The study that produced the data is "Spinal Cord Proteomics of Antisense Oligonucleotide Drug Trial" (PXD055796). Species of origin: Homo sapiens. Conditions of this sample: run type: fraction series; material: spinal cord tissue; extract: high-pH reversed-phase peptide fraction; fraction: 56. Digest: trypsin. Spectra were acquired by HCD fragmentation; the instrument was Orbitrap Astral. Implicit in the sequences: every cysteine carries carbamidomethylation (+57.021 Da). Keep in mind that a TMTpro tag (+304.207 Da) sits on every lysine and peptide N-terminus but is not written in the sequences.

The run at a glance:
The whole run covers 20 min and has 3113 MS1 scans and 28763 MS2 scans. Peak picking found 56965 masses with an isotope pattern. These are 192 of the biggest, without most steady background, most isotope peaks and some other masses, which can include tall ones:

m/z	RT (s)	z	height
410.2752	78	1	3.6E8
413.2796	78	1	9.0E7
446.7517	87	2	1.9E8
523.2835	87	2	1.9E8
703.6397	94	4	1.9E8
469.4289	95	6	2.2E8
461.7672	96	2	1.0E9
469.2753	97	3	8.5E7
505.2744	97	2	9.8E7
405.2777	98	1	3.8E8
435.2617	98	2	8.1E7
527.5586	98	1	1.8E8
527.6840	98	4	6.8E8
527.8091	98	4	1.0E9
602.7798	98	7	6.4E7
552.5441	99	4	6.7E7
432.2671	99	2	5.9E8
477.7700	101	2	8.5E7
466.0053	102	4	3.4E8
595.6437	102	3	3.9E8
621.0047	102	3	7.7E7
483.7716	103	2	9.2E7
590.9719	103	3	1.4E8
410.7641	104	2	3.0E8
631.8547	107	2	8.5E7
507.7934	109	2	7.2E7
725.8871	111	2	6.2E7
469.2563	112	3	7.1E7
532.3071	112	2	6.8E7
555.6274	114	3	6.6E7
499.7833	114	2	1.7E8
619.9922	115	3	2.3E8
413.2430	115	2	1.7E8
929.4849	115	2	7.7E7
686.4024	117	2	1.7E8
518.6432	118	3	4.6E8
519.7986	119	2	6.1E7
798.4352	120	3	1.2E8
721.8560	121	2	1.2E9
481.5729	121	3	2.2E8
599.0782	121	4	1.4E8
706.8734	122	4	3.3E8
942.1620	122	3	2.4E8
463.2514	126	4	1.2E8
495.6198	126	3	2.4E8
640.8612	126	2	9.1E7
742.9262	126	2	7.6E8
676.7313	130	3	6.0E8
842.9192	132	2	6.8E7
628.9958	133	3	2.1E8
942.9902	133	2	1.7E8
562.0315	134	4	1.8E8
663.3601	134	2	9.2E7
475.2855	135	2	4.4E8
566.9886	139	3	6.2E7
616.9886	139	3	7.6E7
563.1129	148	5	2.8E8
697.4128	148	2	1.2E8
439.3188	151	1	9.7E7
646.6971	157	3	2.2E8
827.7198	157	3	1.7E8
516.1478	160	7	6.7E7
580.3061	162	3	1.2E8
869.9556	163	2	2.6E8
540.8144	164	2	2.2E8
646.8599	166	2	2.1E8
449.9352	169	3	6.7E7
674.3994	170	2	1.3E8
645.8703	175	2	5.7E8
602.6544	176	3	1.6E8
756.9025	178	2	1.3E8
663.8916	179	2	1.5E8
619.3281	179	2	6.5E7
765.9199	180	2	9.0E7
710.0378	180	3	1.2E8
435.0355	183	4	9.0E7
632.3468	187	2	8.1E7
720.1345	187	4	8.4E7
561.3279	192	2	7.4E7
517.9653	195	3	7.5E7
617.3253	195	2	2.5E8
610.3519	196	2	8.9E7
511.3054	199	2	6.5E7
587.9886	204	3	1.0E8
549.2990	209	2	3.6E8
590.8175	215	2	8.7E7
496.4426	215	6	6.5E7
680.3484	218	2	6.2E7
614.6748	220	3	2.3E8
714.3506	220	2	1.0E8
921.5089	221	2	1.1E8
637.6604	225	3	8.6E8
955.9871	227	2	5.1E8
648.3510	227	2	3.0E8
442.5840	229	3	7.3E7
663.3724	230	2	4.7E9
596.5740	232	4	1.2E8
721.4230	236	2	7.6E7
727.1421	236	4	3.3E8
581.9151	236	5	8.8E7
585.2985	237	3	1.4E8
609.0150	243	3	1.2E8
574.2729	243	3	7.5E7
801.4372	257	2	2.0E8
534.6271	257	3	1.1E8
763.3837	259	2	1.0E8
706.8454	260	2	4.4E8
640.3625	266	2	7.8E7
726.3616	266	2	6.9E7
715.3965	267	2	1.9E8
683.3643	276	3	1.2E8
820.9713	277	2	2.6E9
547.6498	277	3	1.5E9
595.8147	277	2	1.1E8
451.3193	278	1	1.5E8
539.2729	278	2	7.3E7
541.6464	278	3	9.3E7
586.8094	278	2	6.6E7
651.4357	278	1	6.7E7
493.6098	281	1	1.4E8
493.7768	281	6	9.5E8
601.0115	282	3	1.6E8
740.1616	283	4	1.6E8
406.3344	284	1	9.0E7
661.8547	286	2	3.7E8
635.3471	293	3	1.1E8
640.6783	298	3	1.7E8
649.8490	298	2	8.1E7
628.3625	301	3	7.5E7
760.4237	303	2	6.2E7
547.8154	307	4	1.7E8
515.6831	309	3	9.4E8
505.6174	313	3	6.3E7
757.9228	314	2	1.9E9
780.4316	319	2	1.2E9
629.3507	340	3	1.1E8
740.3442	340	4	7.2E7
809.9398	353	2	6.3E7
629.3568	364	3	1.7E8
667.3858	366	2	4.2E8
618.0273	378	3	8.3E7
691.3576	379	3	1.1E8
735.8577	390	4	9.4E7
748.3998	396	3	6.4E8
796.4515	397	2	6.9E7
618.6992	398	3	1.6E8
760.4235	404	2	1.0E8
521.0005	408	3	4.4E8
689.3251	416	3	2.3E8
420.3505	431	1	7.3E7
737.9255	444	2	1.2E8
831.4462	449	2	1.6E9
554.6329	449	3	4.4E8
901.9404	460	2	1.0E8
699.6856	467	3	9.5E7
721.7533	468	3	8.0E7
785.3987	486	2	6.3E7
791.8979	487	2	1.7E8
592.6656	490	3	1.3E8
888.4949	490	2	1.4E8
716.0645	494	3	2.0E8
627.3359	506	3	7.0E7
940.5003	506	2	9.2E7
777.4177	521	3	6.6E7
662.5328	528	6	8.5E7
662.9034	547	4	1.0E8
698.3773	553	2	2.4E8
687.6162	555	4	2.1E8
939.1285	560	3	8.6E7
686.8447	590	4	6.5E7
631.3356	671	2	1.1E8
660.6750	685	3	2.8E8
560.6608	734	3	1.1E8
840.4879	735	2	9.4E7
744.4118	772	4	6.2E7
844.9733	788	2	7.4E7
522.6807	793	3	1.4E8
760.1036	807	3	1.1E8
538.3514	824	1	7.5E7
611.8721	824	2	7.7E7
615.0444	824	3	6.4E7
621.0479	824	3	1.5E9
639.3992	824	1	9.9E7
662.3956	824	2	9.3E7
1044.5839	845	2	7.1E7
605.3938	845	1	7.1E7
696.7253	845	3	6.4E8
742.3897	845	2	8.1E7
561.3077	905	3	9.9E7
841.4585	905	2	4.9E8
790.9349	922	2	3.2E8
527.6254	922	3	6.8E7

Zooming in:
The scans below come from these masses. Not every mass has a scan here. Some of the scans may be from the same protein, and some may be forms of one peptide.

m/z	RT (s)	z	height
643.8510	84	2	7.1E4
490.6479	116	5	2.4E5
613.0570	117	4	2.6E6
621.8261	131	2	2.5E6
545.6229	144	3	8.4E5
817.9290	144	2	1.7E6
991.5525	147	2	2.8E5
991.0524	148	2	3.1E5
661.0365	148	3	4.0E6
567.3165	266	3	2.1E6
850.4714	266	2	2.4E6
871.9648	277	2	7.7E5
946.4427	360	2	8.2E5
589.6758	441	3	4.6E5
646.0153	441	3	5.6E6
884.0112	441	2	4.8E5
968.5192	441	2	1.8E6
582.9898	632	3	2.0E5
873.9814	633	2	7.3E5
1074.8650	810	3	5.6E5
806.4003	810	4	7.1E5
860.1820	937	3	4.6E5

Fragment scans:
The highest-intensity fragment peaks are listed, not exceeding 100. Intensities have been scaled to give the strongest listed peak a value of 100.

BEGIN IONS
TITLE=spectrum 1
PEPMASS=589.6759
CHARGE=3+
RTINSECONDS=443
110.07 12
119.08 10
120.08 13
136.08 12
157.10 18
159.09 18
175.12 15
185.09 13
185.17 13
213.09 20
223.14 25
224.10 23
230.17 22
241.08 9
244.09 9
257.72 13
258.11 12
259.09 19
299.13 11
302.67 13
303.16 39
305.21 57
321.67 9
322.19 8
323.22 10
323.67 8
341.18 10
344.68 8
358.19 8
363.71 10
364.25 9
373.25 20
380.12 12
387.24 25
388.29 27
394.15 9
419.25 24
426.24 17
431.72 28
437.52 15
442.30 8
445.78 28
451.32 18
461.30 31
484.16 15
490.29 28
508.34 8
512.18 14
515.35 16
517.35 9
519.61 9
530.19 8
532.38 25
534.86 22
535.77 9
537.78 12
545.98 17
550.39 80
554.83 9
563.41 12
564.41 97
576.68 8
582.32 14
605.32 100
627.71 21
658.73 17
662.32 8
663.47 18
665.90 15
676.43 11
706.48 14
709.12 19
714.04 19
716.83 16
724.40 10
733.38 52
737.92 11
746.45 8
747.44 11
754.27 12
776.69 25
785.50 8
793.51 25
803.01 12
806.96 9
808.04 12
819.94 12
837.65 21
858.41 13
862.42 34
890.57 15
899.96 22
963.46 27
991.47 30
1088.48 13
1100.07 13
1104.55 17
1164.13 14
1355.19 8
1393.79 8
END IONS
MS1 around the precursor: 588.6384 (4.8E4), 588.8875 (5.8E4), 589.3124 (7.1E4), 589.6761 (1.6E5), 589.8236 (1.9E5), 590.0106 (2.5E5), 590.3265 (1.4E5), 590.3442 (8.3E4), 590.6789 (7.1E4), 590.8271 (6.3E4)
Leading candidate: NADQEELVKI
Confidence: 99%
Source protein: Collagen alpha-3(VI) chain (COL6A3, P12111)
Fragment annotation:
b3+	605.32
y2+	564.41
cleaved tag	305.21
b4+	733.38
b5+	862.42
b6+	991.47
b2+	490.29
a6+	963.46
b1+	419.25
y3+	663.47
b7+	1104.55

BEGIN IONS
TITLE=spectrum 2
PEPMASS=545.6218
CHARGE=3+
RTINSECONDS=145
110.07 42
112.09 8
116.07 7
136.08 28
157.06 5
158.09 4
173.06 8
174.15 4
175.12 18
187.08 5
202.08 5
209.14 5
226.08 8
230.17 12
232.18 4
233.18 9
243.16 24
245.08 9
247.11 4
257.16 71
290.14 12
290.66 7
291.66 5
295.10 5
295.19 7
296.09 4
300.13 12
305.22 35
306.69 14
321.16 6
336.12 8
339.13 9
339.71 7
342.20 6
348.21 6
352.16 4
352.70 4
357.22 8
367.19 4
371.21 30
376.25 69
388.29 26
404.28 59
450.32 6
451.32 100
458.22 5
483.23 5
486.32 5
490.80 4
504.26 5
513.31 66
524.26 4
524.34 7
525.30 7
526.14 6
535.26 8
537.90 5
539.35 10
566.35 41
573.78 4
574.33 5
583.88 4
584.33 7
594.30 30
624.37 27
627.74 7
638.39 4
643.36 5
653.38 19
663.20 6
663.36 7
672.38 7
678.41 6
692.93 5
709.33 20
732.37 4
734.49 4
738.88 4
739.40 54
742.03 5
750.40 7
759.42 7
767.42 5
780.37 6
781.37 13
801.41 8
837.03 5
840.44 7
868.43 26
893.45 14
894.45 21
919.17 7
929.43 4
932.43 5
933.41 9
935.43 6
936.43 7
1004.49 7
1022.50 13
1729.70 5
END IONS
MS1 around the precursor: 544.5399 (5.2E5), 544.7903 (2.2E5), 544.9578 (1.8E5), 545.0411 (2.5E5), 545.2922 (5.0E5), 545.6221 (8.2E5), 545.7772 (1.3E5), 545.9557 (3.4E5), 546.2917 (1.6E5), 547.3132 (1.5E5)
Leading candidate: VYGDENSDK
Confidence: 99%
Source protein: C-Jun-amino-terminal kinase-interacting protein 4 (SPAG9, O60271)
Fragment annotation:
y1+	451.32
b1+	404.28
b4+	739.40
y2+	566.35
cleaved tag	305.22
imm. Y	136.08
b3+	624.37
b5+	868.43
y3+	653.38
a2+	539.35
internal YGD	336.12
a5+	840.44
y4-NH3+	750.40
y4+	767.42

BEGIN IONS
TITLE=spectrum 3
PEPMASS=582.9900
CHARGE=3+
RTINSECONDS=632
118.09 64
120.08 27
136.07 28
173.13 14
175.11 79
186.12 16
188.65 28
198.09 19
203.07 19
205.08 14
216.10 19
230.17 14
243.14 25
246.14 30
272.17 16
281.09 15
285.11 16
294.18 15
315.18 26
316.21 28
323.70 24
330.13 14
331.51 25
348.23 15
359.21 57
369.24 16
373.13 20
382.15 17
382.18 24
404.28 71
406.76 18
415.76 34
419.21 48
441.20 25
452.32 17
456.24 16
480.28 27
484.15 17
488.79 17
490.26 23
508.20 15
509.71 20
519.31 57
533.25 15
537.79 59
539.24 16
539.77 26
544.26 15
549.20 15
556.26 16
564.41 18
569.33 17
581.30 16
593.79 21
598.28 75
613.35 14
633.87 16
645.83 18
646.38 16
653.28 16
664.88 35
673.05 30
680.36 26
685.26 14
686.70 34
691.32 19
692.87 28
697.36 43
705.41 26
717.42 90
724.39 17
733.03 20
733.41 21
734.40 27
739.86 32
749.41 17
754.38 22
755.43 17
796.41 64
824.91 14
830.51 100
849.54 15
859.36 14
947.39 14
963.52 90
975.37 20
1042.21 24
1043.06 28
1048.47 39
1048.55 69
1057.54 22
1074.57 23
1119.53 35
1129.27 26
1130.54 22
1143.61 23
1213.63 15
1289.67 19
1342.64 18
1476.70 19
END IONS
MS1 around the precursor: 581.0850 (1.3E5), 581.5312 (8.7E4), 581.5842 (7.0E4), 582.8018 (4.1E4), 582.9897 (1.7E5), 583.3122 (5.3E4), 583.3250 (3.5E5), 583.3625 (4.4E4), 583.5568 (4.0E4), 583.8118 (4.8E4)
Leading candidate: VQGGALEDSQLVAGV
Confidence: 99%
Source protein: T-complex protein 1 subunit eta (CCT7, Q99832)
Fragment annotation:
b6+	830.51
b5+	717.42
y2+	175.11
b1+	404.28
y1+	118.09
y3+	246.14
b8+	1074.57
b9-H2O+	1143.61
b8-NH3+	1057.54
b10+	1289.67
y6-NH3+	569.33
b4+	646.38

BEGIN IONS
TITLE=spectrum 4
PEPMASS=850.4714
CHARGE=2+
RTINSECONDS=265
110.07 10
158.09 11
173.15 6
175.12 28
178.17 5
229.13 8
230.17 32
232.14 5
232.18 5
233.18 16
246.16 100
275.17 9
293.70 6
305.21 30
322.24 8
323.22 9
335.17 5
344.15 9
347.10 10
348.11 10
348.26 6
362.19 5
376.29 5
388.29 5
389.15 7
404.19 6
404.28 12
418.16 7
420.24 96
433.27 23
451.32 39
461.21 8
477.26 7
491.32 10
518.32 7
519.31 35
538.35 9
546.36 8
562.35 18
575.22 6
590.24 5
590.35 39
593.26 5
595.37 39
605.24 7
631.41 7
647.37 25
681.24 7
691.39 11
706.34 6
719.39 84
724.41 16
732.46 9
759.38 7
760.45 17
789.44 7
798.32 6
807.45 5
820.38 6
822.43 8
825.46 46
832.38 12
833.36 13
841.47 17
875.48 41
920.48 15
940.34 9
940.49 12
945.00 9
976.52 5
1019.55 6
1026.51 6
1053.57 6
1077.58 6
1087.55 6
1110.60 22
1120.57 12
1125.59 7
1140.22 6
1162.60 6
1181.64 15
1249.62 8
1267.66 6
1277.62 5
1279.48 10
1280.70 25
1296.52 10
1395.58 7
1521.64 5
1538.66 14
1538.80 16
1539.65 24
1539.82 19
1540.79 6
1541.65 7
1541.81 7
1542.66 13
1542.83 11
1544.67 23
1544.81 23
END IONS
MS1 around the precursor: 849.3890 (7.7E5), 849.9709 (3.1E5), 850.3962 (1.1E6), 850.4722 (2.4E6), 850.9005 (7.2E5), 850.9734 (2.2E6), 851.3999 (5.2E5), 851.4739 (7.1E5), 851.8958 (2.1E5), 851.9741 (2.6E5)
Leading candidate: DVAGLDTEGSK
Confidence: 99%
Source protein: C-Jun-amino-terminal kinase-interacting protein 4 (SPAG9, O60271)
Fragment annotation:
b1+	420.24
y5+	825.46
b6+	875.48
y1+	451.32
b3+	590.35
y3+	595.37
b2+	519.31
cleaved tag	305.21
y10+	1280.70
b4+	647.37
y8+	1110.60
a3+	562.35
b5+	760.45
parent-H2O++	841.47
y4+	724.41
y9+	1181.64
y6+	940.49
a2+	491.32
y2+	538.35
a5+	732.46
b10+	1249.62
y7+	1053.57
b8-H2O+	1087.55
b9+	1162.60
b7+	976.52
y5-H2O+	807.45

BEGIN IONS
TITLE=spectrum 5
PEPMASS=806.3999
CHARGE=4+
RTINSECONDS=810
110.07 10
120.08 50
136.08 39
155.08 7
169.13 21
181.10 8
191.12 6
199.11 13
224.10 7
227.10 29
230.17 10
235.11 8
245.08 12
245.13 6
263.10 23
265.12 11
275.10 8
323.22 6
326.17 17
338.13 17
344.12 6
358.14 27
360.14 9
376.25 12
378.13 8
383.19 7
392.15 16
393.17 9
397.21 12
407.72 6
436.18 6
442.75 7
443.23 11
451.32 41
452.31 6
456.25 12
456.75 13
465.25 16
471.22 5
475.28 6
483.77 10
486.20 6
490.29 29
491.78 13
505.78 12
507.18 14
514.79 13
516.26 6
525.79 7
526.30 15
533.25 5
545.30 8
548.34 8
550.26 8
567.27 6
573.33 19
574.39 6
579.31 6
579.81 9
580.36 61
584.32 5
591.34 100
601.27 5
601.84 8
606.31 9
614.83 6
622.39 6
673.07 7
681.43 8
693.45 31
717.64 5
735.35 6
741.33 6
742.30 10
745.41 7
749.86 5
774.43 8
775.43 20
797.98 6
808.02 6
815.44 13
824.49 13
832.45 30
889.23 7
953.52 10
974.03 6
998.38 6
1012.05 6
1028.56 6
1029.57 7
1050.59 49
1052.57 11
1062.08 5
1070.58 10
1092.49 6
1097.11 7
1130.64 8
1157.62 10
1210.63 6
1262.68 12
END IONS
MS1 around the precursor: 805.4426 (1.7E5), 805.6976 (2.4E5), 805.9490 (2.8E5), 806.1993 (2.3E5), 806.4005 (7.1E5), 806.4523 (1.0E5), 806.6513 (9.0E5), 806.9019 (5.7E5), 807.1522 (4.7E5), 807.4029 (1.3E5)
Leading candidate: ANTPSGPVEAFDFDEYQPEMLEK
Confidence: 99%
Source protein: Collagen alpha-3(VI) chain (COL6A3, P12111)
Fragment annotation:
b3+	591.34
y2+	580.36
imm. F	120.08
y6+	1050.59
y1+	451.32
imm. Y	136.08
y3+	693.45
b6+	832.45
b2+	490.29
internal PE	227.10
internal PEM	358.14
internal FD	263.10
b5+	775.43
b3-H2O+	573.33
internal PVE	326.17
internal FDE	392.15
internal TP	199.11
y4+	824.49
internal PVEA	397.21
b1+	376.25
internal DE	245.08
b9+	1157.62
y5+	953.52
internal FD-CO	235.11
internal DFD	378.13
internal TP-H2O	181.10
y6++	525.79
internal GP	155.08
b8+ 13C	1029.57
internal GPVE	383.19
internal PSGPVE	567.27
b10-H2O+	1210.63
b8+	1028.56
internal QPEM	486.20
internal ML	245.13
internal PEML	471.22

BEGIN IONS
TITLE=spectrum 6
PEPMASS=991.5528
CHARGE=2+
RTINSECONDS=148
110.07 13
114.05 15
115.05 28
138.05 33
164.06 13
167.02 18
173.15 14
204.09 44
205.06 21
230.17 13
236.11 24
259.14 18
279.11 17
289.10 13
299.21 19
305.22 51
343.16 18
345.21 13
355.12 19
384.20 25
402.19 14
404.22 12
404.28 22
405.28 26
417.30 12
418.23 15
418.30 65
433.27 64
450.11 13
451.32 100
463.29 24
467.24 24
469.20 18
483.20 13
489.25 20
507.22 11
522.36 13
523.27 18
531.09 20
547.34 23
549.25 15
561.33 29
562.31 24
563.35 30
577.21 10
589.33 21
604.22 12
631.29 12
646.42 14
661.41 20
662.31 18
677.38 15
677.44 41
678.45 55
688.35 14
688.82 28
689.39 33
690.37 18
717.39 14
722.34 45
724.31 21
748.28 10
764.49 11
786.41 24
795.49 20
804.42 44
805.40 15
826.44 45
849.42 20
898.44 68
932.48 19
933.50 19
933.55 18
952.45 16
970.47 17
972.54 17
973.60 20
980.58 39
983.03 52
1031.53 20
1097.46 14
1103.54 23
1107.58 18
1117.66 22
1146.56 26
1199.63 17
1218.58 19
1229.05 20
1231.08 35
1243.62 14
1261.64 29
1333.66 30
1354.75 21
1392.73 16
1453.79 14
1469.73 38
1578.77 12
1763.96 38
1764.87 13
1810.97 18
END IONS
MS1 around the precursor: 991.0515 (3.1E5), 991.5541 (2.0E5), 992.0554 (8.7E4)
Leading candidate: QQQDQVDRN[Deamidated]IK isolated at M+1
Confidence: 80%
Close rivals: QQQDQVDRNIK isolated at M+2 (10%)
Either deamidation, or the instrument picked a heavier isotope.
Source protein: Non-POU domain-containing octamer-binding protein (NONO, Q15233)
Fragment annotation, taking the likeliest candidate:
y1+	451.32
b1+	433.27
b4+	804.42
b3+	689.39
b2+	561.33
a1+	405.28
b7+	1146.56
b4-H2O+	786.41
a3+	661.41
b6+	1031.53
b5+	932.48

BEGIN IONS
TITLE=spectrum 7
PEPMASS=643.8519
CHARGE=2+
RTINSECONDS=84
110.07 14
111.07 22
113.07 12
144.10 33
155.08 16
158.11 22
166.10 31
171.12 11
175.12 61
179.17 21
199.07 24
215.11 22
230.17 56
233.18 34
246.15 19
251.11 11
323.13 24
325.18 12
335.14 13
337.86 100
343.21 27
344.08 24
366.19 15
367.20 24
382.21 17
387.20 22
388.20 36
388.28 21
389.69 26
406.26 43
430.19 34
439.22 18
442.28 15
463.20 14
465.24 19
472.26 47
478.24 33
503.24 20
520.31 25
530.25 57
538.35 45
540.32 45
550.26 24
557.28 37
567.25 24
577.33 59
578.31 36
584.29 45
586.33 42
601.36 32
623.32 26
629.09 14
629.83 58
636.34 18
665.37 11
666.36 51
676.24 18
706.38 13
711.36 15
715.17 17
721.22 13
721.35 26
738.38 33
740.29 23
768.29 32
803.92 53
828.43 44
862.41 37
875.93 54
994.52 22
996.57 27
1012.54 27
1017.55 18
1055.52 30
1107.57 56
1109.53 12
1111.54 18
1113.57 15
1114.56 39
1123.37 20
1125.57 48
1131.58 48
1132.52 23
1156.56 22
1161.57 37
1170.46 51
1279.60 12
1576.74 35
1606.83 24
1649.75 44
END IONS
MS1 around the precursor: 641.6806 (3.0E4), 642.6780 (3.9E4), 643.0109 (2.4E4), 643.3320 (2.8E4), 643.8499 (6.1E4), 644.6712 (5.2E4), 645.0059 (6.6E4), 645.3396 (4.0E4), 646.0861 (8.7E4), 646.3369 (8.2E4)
Leading candidate: no peptide assigned

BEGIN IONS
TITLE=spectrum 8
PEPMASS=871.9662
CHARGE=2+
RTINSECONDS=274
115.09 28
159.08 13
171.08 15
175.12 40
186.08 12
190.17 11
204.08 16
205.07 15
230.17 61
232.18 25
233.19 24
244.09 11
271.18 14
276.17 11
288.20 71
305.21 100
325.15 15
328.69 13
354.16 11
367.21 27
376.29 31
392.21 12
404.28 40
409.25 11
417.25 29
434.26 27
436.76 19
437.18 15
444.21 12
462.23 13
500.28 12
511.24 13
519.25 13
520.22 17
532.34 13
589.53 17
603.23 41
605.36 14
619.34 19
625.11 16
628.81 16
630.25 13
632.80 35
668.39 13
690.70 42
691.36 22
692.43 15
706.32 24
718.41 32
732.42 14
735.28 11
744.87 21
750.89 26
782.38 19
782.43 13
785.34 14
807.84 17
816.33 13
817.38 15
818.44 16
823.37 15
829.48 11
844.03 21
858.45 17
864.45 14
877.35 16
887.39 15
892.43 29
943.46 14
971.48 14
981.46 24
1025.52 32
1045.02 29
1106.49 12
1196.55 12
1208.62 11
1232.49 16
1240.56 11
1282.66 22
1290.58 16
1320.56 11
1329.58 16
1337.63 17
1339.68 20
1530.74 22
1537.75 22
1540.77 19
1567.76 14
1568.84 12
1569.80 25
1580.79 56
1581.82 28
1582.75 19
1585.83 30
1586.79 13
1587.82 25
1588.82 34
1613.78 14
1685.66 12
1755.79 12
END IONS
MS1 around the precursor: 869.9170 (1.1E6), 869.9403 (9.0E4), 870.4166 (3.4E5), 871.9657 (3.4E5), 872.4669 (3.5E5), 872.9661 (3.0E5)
Leading candidate: VTYNNEVTTEIR
Confidence: 99%
Source protein: Collagen alpha-3(VI) chain (COL6A3, P12111)
Fragment annotation:
cleaved tag	305.21
y2+	288.20
y1+	175.12
b1+	404.28
y6+	718.41
b6+	1025.52
a1+	376.29
y3+	417.25
y5+	619.34
y2-NH3+	271.18
b4+	782.43
b3+	668.39
b11+	1568.84
y4-H2O+	500.28
b8-NH3+	1208.62

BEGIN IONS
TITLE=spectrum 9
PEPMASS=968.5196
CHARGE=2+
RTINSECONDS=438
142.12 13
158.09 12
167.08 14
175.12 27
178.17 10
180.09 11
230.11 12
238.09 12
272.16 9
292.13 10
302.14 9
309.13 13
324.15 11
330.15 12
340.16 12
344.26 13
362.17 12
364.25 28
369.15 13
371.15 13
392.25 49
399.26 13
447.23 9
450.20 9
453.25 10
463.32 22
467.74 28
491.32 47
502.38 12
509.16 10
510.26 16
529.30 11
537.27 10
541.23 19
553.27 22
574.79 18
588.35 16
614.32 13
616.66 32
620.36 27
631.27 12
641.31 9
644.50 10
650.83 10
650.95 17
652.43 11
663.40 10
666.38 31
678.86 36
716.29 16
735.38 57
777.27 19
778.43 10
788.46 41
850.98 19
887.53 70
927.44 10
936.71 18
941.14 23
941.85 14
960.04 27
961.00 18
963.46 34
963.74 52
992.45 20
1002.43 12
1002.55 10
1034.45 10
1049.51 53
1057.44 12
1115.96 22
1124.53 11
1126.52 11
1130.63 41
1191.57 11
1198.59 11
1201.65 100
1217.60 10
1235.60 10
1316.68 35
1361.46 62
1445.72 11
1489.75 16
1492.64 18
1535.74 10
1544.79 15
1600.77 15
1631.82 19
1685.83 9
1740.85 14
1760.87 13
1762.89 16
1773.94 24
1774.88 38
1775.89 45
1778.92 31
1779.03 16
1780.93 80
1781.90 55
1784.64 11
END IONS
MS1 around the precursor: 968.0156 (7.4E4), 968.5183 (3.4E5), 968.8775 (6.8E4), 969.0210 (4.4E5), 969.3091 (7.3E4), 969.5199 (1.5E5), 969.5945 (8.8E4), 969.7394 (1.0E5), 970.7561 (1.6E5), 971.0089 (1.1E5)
Leading candidate: SVEDAQDVSLALTQR
Confidence: 99%
Source protein: Collagen alpha-3(VI) chain (COL6A3, P12111)
Fragment annotation:
y11+	1201.65
y8+	887.53
b4+	735.38
b7+	1049.51
b1+	392.25
b2+	491.32
y10+	1130.63
y7+	788.46
y12+	1316.68
a1+	364.25
b3+	620.36
y1+	175.12
a2+	463.32
y5+	588.35
y14+	1544.79
internal LALT	399.26
y1-NH3+	158.09
y13+	1445.72
b9-H2O+	1217.60
y9+	1002.55
b9+	1235.60
internal SLA	272.16
internal DVS	302.14

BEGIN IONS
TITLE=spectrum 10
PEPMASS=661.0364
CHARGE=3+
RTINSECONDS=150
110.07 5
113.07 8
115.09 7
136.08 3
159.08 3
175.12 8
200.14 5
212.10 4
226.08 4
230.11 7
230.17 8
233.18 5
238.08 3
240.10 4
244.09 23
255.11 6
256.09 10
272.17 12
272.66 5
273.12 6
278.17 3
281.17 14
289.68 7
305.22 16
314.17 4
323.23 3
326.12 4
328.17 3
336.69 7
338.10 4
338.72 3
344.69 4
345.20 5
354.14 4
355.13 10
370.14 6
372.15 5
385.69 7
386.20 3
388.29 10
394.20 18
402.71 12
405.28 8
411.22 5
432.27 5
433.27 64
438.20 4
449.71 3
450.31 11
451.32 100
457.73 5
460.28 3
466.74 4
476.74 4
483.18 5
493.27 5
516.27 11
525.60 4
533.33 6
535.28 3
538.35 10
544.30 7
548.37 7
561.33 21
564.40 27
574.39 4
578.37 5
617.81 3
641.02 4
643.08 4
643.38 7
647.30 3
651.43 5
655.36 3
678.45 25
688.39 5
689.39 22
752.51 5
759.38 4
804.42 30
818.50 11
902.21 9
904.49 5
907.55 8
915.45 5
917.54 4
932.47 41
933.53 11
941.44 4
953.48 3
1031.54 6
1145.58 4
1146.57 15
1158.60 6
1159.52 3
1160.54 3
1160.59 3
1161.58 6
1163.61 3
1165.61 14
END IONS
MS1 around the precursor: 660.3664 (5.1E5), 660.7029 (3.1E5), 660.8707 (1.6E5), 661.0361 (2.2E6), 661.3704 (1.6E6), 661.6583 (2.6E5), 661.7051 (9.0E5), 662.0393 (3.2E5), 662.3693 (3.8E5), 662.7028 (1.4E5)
Leading candidate: QQQDQVDRN[Deamidated]IK
Confidence: 90%
Source protein: Non-POU domain-containing octamer-binding protein (NONO, Q15233)
Fragment annotation:
y1+	451.32
b1+	433.27
b5+	932.47
b4+	804.42
y2+	564.40
internal QD	244.09
b3+	689.39
b2+	561.33
cleaved tag	305.22
b7+	1146.57
y5-NH3+	933.53
y4-NH3+	818.50
a1+	405.28
b2-NH3+	544.30
b6+	1031.54
a2+	533.33
internal QQD	372.15
b5-NH3+	915.45
parent-NH3+++	655.36

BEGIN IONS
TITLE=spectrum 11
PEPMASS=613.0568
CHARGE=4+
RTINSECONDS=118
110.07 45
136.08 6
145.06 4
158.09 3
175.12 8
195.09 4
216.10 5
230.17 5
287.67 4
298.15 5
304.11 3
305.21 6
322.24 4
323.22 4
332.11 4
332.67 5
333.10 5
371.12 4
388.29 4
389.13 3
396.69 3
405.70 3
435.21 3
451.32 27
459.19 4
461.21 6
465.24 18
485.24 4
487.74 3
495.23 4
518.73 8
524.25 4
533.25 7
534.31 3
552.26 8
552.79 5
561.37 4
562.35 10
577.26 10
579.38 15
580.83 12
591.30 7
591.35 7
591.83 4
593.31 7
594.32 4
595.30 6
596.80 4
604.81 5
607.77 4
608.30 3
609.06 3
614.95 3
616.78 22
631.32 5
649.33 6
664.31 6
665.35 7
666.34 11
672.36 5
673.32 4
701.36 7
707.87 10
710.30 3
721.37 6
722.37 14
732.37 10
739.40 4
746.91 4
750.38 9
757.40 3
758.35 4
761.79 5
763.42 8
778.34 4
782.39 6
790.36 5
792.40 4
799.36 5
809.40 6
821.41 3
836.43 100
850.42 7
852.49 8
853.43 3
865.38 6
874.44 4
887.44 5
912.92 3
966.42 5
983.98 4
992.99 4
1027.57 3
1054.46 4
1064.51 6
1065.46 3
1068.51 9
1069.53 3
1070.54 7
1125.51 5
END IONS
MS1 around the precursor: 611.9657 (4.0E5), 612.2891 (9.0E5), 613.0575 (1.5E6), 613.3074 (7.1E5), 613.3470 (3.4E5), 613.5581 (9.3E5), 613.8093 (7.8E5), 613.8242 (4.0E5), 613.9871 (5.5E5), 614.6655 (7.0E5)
Leading candidate: CPSTHSEELHDCIQK
Confidence: 99%
Source protein: Glutamate--cysteine ligase regulatory subunit (GCLM, P48507)
Fragment annotation:
imm. H	110.07
y1+	451.32
b8++	616.78
b1+	465.24
y2+	579.38
y2-NH3+	562.35
b4+	750.38
y4+	852.49
b7++	552.26
b11+++	533.25
y8-NH3++	665.35
y11++	850.42
b9-H2O++	664.31
b3+	649.33
cleaved tag	305.21
b11++	799.36
b11-H2O++	790.36
b5+	887.44
y6++	552.79
b3-H2O+	631.32
y2-H2O+	561.37
b8-H2O++	607.77
y14++	992.99
y14-H2O++	983.98
b9++	673.32
b6++	487.74
b5-H2O++	435.21

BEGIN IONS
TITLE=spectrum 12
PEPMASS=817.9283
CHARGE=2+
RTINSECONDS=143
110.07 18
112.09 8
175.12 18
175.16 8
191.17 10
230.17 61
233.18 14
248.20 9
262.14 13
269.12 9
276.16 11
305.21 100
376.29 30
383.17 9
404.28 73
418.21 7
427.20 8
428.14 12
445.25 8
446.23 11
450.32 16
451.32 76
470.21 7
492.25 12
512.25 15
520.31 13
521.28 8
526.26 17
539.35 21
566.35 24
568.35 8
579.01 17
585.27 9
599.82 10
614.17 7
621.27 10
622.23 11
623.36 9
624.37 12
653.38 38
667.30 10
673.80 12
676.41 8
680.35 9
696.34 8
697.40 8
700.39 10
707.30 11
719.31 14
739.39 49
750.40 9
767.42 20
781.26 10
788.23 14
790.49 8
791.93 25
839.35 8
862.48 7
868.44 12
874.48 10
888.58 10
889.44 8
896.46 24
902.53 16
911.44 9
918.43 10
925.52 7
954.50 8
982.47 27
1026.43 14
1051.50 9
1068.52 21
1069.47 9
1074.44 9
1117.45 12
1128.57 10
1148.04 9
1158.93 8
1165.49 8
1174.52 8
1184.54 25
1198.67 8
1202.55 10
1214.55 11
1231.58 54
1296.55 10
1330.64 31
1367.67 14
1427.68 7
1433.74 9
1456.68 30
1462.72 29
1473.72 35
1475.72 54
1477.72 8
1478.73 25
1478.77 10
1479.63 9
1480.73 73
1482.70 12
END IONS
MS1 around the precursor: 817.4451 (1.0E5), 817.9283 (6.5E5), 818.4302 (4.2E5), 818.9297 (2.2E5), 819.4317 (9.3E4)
The same neutral mass as scan 2, in a different charge state and at about the same time. Recurring here: that scan's b1+, b3+, b4+, b5+, y1+, y2+, y3+ and y4+.
Leading candidate: VYGDENSDK
Confidence: 99%
Source protein: C-Jun-amino-terminal kinase-interacting protein 4 (SPAG9, O60271)
Fragment annotation:
cleaved tag	305.21
y1+	451.32
b1+	404.28
y8+	1231.58
b4+	739.39
y3+	653.38
a1+	376.29
b6+	982.47
b8+	1184.54
y2+	566.35
y5+	896.46
y7+	1068.52
a2+	539.35
y4+	767.42
b3+	624.37
b5+	868.44
y8-NH3+	1214.55
b7-H2O+	1051.50
y4-NH3+	750.40

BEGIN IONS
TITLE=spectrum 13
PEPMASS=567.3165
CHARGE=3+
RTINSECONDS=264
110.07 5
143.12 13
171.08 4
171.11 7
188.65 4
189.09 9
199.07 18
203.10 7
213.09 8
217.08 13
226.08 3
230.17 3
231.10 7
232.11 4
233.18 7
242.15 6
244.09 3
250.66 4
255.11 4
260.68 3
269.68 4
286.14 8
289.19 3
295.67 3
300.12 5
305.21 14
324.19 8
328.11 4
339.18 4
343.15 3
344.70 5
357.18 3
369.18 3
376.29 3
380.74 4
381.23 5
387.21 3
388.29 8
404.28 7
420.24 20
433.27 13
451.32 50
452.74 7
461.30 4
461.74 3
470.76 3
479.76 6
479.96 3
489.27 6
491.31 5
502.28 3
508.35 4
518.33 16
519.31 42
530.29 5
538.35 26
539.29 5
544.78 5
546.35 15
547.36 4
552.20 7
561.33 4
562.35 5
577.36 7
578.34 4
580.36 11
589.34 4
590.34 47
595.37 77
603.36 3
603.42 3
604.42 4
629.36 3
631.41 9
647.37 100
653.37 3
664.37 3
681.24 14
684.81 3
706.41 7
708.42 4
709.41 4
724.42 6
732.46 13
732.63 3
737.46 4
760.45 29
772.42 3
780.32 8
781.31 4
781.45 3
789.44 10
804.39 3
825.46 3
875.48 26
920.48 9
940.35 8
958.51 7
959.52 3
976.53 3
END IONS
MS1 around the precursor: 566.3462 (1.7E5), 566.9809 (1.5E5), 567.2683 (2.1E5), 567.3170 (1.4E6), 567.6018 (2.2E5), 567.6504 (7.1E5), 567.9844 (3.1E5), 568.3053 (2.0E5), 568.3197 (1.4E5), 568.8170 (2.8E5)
Same neutral mass as scan 4, in a different charge state and at about the same time. The peaks in common include that scan's b5+, b6+, b7+, y1+, y2+, y3+, y4+ and y5+.
Leading candidate: DVAGLDTEGSK
Confidence: 99%
Source protein: C-Jun-amino-terminal kinase-interacting protein 4 (SPAG9, O60271)
Fragment annotation:
b4+	647.37
y3+	595.37
y1+	451.32
b3+	590.34
b2+	519.31
b5+	760.45
y2+	538.35
b6+	875.48
b1+	420.24
internal DT-H2O	199.07
cleaved tag	305.21
internal VA-CO	143.12
a5+	732.46
internal DT	217.08
internal DT-CO	189.09
internal GLD	286.14
b7-H2O+	958.51
internal TE-CO	203.10
y4-H2O+	706.41
internal VA	171.11
y3-H2O+	577.36
internal TE	231.10
y4+	724.42
internal AGL	242.15
a3+	562.35
a2+	491.31
y3-NH3+	578.34
y2++	269.68
b4-H2O+	629.36
y6-H2O++	461.74
y5+	825.46
y3-H2O++	289.19
b7+	976.53
y2-H2O++	260.68
internal AGLD	357.18

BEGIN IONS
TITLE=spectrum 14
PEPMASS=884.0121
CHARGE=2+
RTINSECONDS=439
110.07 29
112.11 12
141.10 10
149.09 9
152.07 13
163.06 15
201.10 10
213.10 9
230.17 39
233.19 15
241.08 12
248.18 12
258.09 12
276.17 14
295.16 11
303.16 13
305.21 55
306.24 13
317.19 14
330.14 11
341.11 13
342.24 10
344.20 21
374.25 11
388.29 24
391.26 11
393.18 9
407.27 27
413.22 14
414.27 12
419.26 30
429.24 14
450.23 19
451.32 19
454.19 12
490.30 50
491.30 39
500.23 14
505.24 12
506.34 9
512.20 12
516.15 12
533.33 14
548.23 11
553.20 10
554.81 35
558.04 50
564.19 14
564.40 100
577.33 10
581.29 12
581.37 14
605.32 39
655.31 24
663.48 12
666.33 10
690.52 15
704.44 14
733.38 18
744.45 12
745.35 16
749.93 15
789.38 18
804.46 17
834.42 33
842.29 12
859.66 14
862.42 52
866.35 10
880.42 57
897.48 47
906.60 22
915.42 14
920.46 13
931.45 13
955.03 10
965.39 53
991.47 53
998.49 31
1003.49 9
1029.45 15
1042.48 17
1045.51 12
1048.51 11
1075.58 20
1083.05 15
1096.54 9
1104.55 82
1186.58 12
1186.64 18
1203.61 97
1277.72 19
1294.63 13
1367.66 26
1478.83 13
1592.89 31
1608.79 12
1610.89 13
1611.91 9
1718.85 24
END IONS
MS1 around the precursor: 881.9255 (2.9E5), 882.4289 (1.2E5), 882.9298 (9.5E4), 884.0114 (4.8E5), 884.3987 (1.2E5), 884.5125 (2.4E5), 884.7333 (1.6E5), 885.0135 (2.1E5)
Same neutral mass as scan 1, in a different charge state and at about the same time. Recurring here: scan 1's b2+, b3+, b4+, b5+, b6+, b7+, y2+ and y3+.
Leading candidate: NADQEELVKI
Confidence: 99%
Source protein: Collagen alpha-3(VI) chain (COL6A3, P12111)
Fragment annotation:
y2+	564.40
b8+	1203.61
b7+	1104.55
cleaved tag	305.21
b6+	991.47
b5+	862.42
b2+	490.30
b3+	605.32
b1+	419.26
y8+	1277.72
b4+	733.38
b8-NH3+	1186.58
y3+	663.48
a1+	391.26
a3+	577.33

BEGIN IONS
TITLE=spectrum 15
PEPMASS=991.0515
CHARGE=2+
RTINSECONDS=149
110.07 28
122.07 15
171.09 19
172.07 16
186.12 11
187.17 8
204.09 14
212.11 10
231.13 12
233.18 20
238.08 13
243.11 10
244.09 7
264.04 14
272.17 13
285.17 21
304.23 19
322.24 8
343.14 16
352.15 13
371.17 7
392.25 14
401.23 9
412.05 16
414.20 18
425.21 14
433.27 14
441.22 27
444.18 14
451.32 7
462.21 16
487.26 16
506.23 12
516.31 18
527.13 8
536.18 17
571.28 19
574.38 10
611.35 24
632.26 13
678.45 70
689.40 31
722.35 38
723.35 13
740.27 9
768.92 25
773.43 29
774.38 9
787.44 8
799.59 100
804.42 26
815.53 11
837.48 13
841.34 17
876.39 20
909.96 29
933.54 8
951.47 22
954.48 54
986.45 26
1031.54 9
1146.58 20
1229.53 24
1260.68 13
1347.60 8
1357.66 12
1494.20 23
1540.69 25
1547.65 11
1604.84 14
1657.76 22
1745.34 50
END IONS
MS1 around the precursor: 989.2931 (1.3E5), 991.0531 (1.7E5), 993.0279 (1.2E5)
Leading candidate: QQQDQVDRN[Deamidated]IK
Confidence: 45%
Source protein: Non-POU domain-containing octamer-binding protein (NONO, Q15233), if the peptide is right
Fragment annotation:
b3+	689.40
b4+	804.42
b7+	1146.58
y6-H2O++	516.31
b1+	433.27
b6+	1031.54
y5-NH3+	933.54
y1+	451.32

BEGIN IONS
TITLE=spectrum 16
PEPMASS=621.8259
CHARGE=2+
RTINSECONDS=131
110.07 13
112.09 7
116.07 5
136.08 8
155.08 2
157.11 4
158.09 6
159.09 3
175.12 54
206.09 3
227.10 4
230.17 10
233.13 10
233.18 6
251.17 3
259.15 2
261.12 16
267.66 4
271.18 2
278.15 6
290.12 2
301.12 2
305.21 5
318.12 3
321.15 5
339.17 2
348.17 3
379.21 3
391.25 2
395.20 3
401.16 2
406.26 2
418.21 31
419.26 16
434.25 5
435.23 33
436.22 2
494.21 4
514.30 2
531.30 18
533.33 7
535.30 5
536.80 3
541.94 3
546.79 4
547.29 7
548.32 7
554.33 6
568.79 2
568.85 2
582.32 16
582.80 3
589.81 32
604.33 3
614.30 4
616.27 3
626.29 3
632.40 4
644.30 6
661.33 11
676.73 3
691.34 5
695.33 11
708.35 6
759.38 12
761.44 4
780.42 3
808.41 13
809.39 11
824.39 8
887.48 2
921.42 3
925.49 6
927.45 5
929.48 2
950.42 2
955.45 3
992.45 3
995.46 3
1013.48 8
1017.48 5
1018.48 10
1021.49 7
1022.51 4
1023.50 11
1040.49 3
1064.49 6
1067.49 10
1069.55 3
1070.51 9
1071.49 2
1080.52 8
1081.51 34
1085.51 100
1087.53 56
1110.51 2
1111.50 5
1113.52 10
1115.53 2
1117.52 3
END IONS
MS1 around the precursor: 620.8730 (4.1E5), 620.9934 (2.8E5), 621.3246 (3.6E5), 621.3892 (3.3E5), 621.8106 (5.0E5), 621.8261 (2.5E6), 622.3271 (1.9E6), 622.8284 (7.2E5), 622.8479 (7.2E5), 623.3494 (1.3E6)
Leading candidate: ETCPYIR
Confidence: 95%
Source protein: Membrane cofactor protein (CD46, P15529)
Fragment annotation:
y1+	175.12
y4-NH3+	531.30
y6+	809.39
b3+	695.33
imm. Y	136.08
imm. R-NH3	112.09
y4+	548.32
y5+	708.35
y1-NH3+	158.09
b1+	434.25
b2+	535.30
a5+	927.45
cleaved tag	305.21
y1-H2O+	157.11
b5+	955.45
y2-NH3+	271.18
a1+	406.26

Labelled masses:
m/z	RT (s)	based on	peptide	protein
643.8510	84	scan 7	unlabelled	-
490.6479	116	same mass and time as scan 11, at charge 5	CPSTHSEELHDCIQK	GCLM
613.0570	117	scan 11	CPSTHSEELHDCIQK	GCLM
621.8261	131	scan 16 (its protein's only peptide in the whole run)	ETCPYIR	CD46 (rests on one peptide)
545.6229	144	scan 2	VYGDENSDK	SPAG9
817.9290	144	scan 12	VYGDENSDK	SPAG9
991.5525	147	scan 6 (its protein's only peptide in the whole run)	QQQDQVDRN[Deamidated]IK isolated at M+1 (uncertain)	NONO (rests on one peptide)
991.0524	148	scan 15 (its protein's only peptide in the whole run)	QQQDQVDRN[Deamidated]IK (only a guess)	NONO, if the peptide is right (rests on one peptide)
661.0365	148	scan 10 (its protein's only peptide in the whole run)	QQQDQVDRN[Deamidated]IK	NONO (rests on one peptide)
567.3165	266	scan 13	DVAGLDTEGSK	SPAG9
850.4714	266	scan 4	DVAGLDTEGSK	SPAG9
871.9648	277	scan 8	VTYNNEVTTEIR	COL6A3
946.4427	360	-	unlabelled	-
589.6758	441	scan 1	NADQEELVKI	COL6A3
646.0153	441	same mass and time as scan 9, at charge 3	SVEDAQDVSLALTQR	COL6A3
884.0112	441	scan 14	NADQEELVKI	COL6A3
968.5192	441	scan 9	SVEDAQDVSLALTQR	COL6A3
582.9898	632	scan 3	VQGGALEDSQLVAGV	CCT7
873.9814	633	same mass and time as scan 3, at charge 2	VQGGALEDSQLVAGV	CCT7
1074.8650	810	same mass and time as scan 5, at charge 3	ANTPSGPVEAFDFDEYQPEMLEK	COL6A3
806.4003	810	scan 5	ANTPSGPVEAFDFDEYQPEMLEK	COL6A3
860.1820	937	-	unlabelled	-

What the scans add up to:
- Scans 1, 5, 8, 9 and 14: 4 peptides of Collagen alpha-3(VI) chain (COL6A3, P12111). These scans cover residues 1372-1381, 1755-1769, 1891-1913 and 2448-2459 of its 3177 residues.
- Scans 2, 4, 12 and 13: 2 peptides of C-Jun-amino-terminal kinase-interacting protein 4 (SPAG9, O60271). These scans cover residues 715-725 and 1192-1200 of its 1321 residues.